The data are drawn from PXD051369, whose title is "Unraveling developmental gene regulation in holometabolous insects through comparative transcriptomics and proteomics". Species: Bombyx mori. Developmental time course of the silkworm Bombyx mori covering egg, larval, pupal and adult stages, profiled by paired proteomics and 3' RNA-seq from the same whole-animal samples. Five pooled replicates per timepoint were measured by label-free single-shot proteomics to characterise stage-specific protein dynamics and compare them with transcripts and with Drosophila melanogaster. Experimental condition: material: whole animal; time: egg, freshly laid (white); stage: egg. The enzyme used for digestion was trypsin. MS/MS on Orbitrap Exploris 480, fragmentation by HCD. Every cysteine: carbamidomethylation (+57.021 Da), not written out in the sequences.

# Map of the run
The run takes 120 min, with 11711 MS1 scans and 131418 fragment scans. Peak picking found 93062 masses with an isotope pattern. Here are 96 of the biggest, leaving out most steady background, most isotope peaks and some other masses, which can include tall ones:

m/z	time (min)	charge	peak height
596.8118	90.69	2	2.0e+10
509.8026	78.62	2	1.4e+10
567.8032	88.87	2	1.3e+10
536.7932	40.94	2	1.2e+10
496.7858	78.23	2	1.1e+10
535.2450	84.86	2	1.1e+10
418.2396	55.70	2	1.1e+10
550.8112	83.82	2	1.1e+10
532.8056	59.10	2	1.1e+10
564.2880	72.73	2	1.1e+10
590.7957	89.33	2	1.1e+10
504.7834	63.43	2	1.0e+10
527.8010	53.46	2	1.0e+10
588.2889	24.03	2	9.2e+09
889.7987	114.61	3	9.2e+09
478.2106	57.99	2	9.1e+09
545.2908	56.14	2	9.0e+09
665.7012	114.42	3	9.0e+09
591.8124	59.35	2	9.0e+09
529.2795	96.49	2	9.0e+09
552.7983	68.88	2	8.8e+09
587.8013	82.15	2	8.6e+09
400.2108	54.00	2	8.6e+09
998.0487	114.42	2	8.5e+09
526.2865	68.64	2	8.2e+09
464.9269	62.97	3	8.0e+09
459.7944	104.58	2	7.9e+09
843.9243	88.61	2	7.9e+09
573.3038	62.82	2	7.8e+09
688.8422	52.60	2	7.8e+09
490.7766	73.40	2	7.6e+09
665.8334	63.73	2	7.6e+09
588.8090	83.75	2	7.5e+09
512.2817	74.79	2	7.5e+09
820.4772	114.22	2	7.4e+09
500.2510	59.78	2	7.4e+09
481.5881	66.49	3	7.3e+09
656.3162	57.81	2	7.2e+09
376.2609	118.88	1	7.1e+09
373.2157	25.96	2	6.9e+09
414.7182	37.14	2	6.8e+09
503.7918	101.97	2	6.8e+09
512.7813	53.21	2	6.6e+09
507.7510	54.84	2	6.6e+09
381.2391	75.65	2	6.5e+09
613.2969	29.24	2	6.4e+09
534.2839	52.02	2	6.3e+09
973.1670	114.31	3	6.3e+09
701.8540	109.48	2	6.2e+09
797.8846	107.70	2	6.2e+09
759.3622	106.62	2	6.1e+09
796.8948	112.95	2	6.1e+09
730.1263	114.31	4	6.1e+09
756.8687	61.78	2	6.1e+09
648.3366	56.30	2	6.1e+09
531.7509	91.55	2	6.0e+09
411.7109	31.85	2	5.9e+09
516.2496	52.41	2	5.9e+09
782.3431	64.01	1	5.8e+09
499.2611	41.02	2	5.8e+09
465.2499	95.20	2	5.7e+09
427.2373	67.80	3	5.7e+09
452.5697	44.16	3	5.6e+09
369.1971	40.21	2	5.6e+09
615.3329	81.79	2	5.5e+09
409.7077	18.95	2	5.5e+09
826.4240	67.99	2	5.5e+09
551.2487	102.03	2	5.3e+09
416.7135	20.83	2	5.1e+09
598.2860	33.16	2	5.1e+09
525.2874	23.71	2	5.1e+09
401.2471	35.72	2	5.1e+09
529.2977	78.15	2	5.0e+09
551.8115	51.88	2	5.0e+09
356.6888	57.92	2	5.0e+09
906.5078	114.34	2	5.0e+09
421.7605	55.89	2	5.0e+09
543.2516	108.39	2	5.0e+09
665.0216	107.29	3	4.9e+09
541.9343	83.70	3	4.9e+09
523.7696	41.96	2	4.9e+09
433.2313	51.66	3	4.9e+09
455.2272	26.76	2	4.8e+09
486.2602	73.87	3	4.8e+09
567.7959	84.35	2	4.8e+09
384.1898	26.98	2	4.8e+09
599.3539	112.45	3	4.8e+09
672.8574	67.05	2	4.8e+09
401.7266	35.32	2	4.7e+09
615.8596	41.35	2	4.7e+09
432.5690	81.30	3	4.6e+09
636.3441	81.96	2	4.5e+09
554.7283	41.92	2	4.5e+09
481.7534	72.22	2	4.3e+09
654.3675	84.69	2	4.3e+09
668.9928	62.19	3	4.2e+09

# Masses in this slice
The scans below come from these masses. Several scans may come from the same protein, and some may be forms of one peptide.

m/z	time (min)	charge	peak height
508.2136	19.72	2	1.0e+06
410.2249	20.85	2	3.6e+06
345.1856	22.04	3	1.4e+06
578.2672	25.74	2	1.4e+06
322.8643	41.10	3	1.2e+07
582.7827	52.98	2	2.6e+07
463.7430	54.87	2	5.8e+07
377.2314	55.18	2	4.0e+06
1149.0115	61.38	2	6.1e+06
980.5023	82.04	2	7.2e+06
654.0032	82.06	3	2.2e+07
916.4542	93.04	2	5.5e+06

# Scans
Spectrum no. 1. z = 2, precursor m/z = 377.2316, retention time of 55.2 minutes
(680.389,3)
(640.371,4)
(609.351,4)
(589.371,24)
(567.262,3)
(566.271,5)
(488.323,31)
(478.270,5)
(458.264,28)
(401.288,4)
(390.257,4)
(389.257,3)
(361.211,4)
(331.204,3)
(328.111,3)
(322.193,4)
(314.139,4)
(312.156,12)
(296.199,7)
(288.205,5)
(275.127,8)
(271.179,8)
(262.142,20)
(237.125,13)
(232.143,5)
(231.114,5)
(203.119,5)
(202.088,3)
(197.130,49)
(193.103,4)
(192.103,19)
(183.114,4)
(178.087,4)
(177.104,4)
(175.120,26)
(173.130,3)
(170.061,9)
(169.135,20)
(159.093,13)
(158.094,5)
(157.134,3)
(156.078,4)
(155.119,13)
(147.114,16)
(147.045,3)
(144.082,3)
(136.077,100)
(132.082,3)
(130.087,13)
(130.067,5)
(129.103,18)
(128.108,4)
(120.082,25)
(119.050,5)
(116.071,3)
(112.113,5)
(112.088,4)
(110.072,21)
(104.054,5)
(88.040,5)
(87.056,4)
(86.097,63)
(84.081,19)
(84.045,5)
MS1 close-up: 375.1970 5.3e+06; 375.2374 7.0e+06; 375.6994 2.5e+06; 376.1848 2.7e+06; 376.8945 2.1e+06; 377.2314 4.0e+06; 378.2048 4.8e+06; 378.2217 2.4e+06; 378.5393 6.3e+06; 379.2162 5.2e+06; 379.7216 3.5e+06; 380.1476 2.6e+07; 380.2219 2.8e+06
Labelled peaks:
Imm-K-NH3 84.081
Imm-L/I 86.097
Imm-D 88.040
a1 112.113
y1-H2O 129.103
y1-NH3 130.087
y1 147.114
a2 169.135
b2 197.130
y2 262.142
b3 296.199
PVD internal 312.156
y3 361.211
y4 458.264
Proposed peptide: (+26.02)-LGVPVDK
Reliability: 50%
From: Rho GDP-dissociation inhibitor 3 (A0A8R2M278), if the peptide is right

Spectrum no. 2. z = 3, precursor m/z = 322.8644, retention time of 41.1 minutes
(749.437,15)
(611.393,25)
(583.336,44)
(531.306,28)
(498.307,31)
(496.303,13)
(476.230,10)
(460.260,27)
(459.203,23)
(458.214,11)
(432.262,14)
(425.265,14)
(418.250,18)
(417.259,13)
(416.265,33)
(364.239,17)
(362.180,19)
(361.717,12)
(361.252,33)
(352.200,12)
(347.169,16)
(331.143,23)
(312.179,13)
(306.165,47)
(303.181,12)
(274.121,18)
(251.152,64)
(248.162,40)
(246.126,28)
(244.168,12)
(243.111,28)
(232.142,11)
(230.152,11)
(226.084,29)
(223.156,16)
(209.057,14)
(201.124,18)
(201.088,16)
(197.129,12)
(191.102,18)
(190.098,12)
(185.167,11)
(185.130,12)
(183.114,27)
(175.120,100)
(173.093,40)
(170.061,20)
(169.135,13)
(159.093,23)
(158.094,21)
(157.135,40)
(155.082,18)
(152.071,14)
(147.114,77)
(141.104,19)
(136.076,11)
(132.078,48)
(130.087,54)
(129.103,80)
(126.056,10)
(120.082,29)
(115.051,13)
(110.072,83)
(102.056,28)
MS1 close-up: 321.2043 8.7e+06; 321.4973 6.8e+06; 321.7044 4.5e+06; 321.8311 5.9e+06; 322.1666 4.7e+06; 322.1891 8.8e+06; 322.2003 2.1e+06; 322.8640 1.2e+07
Labelled peaks:
Imm-H 110.072
y1-H2O 129.103
y1-NH3 130.087
y1 147.114
y2-H2O 230.152
y2 248.162
HLT internal 352.200
y6-NH3++ 361.717
y7-H2O++ 418.250
y4 498.307
y5 611.393
Proposed peptide: LNQLHLTK
Reliability: 95%
From: Large ribosomal subunit protein eL14 (RpL14, Q5UAS4)

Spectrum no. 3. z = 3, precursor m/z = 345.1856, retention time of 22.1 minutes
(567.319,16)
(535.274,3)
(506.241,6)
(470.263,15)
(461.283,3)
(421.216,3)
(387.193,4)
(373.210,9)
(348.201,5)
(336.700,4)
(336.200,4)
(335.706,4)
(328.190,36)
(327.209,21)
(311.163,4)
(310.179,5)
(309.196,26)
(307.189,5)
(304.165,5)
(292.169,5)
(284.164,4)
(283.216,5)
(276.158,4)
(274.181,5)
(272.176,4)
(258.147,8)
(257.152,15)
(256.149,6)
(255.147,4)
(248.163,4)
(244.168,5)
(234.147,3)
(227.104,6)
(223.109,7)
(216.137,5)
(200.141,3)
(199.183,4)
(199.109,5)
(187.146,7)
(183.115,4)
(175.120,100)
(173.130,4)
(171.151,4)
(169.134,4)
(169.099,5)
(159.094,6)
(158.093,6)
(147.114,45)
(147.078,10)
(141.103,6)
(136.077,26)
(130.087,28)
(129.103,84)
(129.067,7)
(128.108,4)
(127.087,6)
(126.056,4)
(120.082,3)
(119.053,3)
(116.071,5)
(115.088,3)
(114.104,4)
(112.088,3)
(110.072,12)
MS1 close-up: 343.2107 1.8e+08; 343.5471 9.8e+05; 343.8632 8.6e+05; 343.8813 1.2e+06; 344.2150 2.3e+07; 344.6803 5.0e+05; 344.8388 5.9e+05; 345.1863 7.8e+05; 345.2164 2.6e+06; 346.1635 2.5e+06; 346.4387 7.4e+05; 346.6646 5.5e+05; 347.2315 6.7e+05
Labelled peaks:
y1-H2O 129.103
y1-NH3 130.087
Imm-Y 136.077
a2 147.078
y1 147.114
y2-H2O 258.147
y2 276.158
y5++ 284.164
PPP internal 292.169
y3 373.210
y4 470.263
y5 567.319
Proposed peptide: SSYKPPPEK via the M+1 peak
Reliability: 99%
From: Rho GDP-dissociation inhibitor 3 (A0A8R2M278)

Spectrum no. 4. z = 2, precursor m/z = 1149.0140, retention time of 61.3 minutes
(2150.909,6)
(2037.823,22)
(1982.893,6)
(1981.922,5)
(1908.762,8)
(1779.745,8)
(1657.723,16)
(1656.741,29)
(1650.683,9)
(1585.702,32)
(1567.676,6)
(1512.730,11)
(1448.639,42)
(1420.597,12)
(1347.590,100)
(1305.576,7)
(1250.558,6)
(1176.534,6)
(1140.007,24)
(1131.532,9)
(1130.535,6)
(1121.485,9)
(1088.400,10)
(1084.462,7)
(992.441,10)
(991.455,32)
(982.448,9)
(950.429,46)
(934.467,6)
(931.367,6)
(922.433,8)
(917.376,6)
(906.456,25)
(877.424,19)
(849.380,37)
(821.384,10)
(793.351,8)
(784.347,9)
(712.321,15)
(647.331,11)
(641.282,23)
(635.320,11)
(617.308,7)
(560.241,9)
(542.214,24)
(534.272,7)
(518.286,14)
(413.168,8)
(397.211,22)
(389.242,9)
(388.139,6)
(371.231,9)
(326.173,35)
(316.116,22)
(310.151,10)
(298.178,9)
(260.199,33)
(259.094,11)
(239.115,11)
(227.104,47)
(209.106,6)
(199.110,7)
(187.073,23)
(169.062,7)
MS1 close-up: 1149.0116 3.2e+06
Labelled peaks:
b2-H2O 169.062
b2 187.073
TP internal 199.110
AH internal 209.106
EP internal 227.104
HT internal 239.115
EE internal 259.094
y2 260.199
AHT internal 310.151
b3 316.116
PEV internal 326.173
y3-H2O 371.231
EEE internal 388.139
y3 389.242
PEVA internal 397.211
b4 413.168
y4 518.286
PEVAH internal 534.272
b5 542.214
PEVAHT internal 635.320
b6 641.282
y5 647.331
b7 712.321
y13-H2O++ 784.347
y13++ 793.351
a8 821.384
b8 849.380
y7 877.424
a9 922.433
b9 950.429
y17-H2O++ 982.448
y17++ 991.455
y8 992.441
y9 1121.485
p-H2O++ 1140.007
b11 1176.534
b12 1305.576
y11 1347.590
b13 1420.597
y12 1448.639
y13-H2O 1567.676
y13 1585.702
b15 1650.683
y14 1656.741
b16 1779.745
b17 1908.762
y17 1981.922
b18 2037.823
b19 2150.909
Proposed peptide: (+42.01)-SGEPEVAHTPEEDTEEEEIK
Reliability: 90%
From: Rho GDP-dissociation inhibitor 3 (A0A8R2M278)

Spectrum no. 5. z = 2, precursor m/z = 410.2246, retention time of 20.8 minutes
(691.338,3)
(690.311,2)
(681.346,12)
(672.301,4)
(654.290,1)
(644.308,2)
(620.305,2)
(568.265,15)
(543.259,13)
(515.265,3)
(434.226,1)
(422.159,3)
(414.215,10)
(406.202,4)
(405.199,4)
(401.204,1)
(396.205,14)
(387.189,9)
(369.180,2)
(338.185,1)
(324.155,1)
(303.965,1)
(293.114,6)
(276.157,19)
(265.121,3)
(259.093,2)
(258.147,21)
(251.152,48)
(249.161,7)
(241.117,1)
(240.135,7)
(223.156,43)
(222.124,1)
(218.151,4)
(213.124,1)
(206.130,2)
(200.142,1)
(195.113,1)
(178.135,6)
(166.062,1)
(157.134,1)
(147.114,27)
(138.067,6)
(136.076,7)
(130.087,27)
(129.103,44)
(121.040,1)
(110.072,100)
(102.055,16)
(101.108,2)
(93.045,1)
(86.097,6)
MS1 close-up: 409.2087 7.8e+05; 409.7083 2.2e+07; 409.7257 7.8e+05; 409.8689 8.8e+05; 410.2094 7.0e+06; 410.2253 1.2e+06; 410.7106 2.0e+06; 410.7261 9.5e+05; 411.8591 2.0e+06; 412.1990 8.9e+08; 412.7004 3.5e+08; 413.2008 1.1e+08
Labelled peaks:
a1 101.108
y1-H2O 129.103
y1-NH3 130.087
y1 147.114
b2 200.142
y2 218.151
y4 434.226
y5 620.305
y6 691.338
Proposed peptide: KAWTDAK
Reliability: 90%
From: Large ribosomal subunit protein eL14 (RpL14, Q5UAS4)

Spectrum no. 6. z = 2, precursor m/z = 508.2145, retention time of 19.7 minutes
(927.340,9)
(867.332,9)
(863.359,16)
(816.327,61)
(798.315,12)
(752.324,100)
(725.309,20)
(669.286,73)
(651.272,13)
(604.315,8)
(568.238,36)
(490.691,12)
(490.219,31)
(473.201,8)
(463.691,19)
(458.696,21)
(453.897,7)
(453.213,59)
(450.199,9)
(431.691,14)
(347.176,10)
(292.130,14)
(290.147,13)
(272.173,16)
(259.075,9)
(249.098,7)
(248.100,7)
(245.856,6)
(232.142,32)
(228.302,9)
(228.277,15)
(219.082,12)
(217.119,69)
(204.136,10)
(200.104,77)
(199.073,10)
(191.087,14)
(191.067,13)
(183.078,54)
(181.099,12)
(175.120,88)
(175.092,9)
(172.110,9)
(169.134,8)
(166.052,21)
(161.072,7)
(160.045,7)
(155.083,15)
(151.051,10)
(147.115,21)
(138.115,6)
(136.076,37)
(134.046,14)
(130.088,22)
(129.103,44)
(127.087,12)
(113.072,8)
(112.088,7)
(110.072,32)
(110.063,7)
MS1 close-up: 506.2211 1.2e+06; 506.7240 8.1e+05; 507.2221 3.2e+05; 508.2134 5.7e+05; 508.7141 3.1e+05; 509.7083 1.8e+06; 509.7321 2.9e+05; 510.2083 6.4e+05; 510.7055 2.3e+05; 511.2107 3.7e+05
Labelled peaks:
Imm-R-NH3 112.088
Imm-Y 136.076
a2 172.110
y1 175.120
b2-NH3 183.078
b2 200.104
y2 290.147
y3 453.213
y7-H2O++ 463.691
y4 568.238
y5-H2O 651.272
y5 669.286
y6-CH4SO 752.324
y6-H2O 798.315
y6 816.327
Proposed peptide: AQM(+15.99)TDYDR
Reliability: 99%
From: Large ribosomal subunit protein eL14 (RpL14, Q5UAS4)

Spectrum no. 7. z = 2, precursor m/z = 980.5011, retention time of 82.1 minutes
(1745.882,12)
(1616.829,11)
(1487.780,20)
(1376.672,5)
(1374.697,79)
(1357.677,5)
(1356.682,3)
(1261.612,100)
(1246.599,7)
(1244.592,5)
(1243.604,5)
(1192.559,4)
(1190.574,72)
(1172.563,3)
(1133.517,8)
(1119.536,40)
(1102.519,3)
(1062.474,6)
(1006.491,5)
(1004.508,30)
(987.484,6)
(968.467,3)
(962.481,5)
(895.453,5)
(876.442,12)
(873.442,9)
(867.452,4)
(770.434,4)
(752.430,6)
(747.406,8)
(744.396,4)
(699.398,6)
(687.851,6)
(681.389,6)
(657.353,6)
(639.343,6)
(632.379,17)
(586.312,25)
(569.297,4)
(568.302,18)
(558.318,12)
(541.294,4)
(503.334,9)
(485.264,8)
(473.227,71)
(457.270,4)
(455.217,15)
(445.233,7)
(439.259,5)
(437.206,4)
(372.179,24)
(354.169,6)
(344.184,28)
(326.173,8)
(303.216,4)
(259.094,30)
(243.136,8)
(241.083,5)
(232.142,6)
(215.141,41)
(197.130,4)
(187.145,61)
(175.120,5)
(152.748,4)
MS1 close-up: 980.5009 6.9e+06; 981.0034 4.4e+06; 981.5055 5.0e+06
Labelled peaks:
a2 187.145
b2-H2O 197.130
b2 215.141
EE-H2O internal 241.083
IE internal 243.136
EE internal 259.094
y2 303.216
b3-H2O 326.173
b3 344.184
IEE-H2O internal 354.169
IEE internal 372.179
a4 445.233
b4-H2O 455.217
b4 473.227
IEEI internal 485.264
y4 503.334
a5 558.318
b5-H2O 568.302
b5 586.312
y5 632.379
b6-H2O 681.389
y12++ 687.851
b6 699.398
y13++ 744.396
y6 747.406
b7-H2O 752.430
b7 770.434
y15++ 873.442
y7 876.442
y8-NH3 987.484
y8 1004.508
y9-NH3 1102.519
y9 1119.536
y10-H2O 1172.563
y10 1190.574
y11-H2O 1243.604
y11-NH3 1244.592
y11 1261.612
y12-H2O 1356.682
y12-NH3 1357.677
y12 1374.697
y13 1487.780
y14 1616.829
y15 1745.882
Proposed peptide: TIEEILAADQEDESLRK
Reliability: 99%
From: Rho GDP-dissociation inhibitor 3 (A0A8R2M278)

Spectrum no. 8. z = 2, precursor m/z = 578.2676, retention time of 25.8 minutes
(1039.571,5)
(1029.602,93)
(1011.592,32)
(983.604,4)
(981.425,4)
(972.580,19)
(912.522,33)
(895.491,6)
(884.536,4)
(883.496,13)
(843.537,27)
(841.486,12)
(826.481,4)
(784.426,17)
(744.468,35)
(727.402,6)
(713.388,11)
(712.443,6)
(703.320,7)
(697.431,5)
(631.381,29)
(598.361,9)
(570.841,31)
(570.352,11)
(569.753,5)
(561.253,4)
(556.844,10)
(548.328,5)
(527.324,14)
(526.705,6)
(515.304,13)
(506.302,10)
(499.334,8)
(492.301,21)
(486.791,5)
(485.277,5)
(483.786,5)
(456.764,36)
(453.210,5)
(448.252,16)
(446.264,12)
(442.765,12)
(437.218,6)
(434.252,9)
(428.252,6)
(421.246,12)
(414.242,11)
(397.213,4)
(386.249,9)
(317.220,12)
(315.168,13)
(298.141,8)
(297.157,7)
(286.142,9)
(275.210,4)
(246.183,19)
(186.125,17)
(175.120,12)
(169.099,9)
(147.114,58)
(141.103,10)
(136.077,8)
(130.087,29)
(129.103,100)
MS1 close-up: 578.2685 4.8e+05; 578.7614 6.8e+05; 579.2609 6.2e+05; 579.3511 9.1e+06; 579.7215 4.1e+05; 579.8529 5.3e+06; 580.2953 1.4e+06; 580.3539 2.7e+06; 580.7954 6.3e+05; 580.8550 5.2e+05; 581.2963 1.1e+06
Labelled peaks:
Imm-Y 136.077
y1 175.120
y3 453.210
p-NH3++ 569.753
b6 703.320
b8 981.425
Proposed peptide: RAQMTDYDR
Reliability: 75%
From: Large ribosomal subunit protein eL14 (RpL14, Q5UAS4), if the peptide is right

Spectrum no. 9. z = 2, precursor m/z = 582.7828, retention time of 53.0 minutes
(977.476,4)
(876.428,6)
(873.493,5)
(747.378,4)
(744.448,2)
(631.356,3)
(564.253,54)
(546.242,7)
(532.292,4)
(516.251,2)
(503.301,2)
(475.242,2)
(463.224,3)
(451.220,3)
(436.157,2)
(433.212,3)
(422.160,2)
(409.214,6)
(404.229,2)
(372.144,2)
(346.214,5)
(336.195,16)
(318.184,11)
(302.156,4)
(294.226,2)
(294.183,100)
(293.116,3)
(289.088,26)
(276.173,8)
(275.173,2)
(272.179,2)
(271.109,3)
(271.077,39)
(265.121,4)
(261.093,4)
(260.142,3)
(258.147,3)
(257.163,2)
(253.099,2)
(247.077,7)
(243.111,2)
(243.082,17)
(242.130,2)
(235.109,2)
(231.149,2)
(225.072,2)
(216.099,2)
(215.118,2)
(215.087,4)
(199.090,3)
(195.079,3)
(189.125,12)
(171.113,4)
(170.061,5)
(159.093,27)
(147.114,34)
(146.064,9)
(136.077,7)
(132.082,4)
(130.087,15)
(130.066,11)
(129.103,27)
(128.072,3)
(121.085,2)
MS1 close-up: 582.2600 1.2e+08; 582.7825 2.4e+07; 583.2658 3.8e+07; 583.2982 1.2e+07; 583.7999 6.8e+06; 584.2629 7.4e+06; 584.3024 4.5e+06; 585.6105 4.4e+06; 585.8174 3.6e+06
Labelled peaks:
y1-H2O 129.103
y1-NH3 130.087
y1 147.114
Imm-W 159.093
y2-H2O 257.163
y2-NH3 258.147
a2 260.142
y2 275.173
y3 346.214
y4 532.292
y6 747.378
y7 876.428
y8 977.476
Proposed peptide: WTESQWAQK via the M+1 peak
Reliability: 99%
From: Large ribosomal subunit protein eL14 (RpL14, Q5UAS4)

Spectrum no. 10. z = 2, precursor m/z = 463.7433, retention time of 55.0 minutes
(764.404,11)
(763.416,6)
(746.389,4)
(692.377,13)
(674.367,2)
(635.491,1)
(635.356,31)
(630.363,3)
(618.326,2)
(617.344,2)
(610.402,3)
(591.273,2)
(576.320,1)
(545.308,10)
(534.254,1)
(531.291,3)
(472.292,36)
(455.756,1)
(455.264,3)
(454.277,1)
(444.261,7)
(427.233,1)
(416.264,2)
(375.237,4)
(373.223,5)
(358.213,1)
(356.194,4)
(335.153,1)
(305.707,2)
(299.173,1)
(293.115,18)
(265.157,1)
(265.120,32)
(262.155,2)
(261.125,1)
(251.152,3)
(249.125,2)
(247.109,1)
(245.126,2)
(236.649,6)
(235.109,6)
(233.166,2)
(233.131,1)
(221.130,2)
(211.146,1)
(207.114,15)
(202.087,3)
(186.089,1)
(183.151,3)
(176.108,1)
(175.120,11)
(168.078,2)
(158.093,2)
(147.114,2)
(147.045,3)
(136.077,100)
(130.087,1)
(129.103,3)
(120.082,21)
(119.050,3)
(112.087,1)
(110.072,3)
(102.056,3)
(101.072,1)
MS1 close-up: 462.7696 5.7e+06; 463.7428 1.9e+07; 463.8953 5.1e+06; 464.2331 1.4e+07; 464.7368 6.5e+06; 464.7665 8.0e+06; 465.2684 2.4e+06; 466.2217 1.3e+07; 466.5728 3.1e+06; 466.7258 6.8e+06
Labelled peaks:
Imm-R-NH3 112.087
Imm-F 120.082
Imm-Y 136.077
y1-NH3 158.093
y1 175.120
a2 207.114
FT-CO internal 221.130
b2 235.109
FT internal 249.125
y3-NH3 356.194
y3 373.223
y4-NH3 427.233
y4 444.261
y5 545.308
y6-H2O 674.367
y6 692.377
y7-NH3 746.389
y7 763.416
Proposed peptide: YAFTAPTR
Reliability: 99%
From: Large ribosomal subunit protein eL14 (RpL14, Q5UAS4)

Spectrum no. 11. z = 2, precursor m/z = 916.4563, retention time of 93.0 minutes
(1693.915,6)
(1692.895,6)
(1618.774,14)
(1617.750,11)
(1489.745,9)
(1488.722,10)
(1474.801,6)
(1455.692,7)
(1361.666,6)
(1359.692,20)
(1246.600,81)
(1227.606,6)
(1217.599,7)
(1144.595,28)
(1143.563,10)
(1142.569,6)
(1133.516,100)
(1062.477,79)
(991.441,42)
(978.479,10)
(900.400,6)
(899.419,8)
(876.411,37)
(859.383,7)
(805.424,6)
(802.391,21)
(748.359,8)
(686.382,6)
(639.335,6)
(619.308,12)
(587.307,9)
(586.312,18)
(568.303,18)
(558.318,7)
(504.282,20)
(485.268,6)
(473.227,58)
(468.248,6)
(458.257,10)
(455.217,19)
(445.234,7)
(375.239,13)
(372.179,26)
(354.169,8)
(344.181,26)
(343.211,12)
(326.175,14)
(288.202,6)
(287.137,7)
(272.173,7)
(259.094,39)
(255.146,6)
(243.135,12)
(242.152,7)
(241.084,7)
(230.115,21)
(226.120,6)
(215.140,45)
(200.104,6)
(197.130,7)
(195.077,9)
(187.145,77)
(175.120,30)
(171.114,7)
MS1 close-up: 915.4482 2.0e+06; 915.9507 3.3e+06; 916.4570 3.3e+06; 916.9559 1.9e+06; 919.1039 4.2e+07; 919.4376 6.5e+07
Against scan 7, the neutral mass is about 128.09 Da lighter. Recurring here: scan 7's b2, b3, b4 and b5. Shifted by that mass: that scan's y2 to 175.120 (y1 here), y4 to 375.239 (y3 here), y5 to 504.282 (y4 here), y6 to 619.308 (y5 here), y7 to 748.359 (y6 here).
Labelled peaks:
y1 175.120
a2 187.145
b2-H2O 197.130
b2 215.140
EE-H2O internal 241.084
IE internal 243.135
EE internal 259.094
y2 288.202
b3-H2O 326.175
b3 344.181
IEE-H2O internal 354.169
IEE internal 372.179
y3 375.239
a4 445.234
b4-H2O 455.217
b4 473.227
y4 504.282
a5 558.318
b5-H2O 568.303
b5 586.312
y5 619.308
y6 748.359
y7-NH3 859.383
y7 876.411
y8 991.441
y9 1062.477
y10 1133.516
y11 1246.600
y12 1359.692
y13 1488.722
Proposed peptide: TIEEILAADQEDESLR
Reliability: 99%
From: Rho GDP-dissociation inhibitor 3 (A0A8R2M278)

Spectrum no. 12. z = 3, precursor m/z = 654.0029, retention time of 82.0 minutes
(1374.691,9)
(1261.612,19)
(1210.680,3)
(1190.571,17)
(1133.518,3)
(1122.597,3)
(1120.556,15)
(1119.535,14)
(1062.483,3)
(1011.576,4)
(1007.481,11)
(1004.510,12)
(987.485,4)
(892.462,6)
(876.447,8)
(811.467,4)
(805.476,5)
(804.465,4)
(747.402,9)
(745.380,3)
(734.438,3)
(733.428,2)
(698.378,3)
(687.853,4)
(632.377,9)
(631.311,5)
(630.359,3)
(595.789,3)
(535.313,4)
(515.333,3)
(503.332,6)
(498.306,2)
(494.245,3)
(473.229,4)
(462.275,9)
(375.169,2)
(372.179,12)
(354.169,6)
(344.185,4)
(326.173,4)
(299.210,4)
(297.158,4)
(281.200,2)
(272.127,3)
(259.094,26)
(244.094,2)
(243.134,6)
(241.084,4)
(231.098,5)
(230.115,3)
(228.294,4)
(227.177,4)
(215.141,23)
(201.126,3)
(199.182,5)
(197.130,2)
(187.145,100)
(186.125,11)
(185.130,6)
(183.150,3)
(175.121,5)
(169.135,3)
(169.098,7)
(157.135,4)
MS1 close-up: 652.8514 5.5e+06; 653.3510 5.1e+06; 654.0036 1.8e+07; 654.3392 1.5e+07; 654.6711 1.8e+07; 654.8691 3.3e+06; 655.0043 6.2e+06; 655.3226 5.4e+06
The same neutral mass as scan 7, at another charge and at about the same time. Recurring here: scan 7's y6, y7, y8, y9, y10, y11, y12 and y12++.
Labelled peaks:
LA-CO internal 157.135
LA internal 185.130
a2 187.145
b2-H2O 197.130
IL-CO internal 199.182
SL internal 201.126
b2 215.141
IL internal 227.177
EE-CO internal 231.098
EE-H2O internal 241.084
IE internal 243.134
DQ internal 244.094
EE internal 259.094
b3-H2O 326.173
b3 344.185
IEE-H2O internal 354.169
IEE internal 372.179
b4 473.229
y8-NH3++ 494.245
y4 503.332
y10++ 595.789
y11++ 631.311
y5 632.377
y12++ 687.853
y6 747.402
y7 876.447
y8-NH3 987.485
y8 1004.510
y9 1119.535
y10 1190.571
y11 1261.612
y12 1374.691
Proposed peptide: TIEEILAADQEDESLRK
Reliability: 99%
From: Rho GDP-dissociation inhibitor 3 (A0A8R2M278)
Another precursor seems to contribute: GKIDFDDLNLR [z=2] - y1 175.121, b2 186.125, b3 299.210, y4 515.333, y5 630.359, y7 892.462, y8 1007.481

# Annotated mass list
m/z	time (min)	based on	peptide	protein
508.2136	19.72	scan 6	AQM(+15.99)TDYDR	RpL14
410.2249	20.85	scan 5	KAWTDAK	RpL14
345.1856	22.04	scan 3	SSYKPPPEK via the M+1 peak	Rho GDP-dissociation inhibitor 3 (A0A8R2M278)
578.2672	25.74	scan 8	RAQMTDYDR (uncertain)	RpL14, if the peptide is right
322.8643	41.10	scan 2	LNQLHLTK	RpL14
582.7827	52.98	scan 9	WTESQWAQK via the M+1 peak	RpL14
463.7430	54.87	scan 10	YAFTAPTR	RpL14
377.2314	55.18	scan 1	(+26.02)-LGVPVDK (uncertain)	Rho GDP-dissociation inhibitor 3 (A0A8R2M278), if the peptide is right
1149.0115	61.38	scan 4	(+42.01)-SGEPEVAHTPEEDTEEEEIK	Rho GDP-dissociation inhibitor 3 (A0A8R2M278)
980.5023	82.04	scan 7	TIEEILAADQEDESLRK	Rho GDP-dissociation inhibitor 3 (A0A8R2M278)
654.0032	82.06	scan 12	TIEEILAADQEDESLRK	Rho GDP-dissociation inhibitor 3 (A0A8R2M278)
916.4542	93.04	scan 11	TIEEILAADQEDESLR	Rho GDP-dissociation inhibitor 3 (A0A8R2M278)

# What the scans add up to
- Scans 2, 5, 6, 9 and 10: 5 peptides of Large ribosomal subunit protein eL14 (RpL14, Q5UAS4). These scans cover residues 52-59, 64-71, 75-81, 86-94 and 102-109 of its 165 residues. Scan 8 may belong here too.
- Scans 3, 4, 7, 11 and 12: 4 peptides of Rho GDP-dissociation inhibitor 3 (A0A8R2M278). These scans cover residues 2-47 of its 204 residues. Scan 1 may belong here too.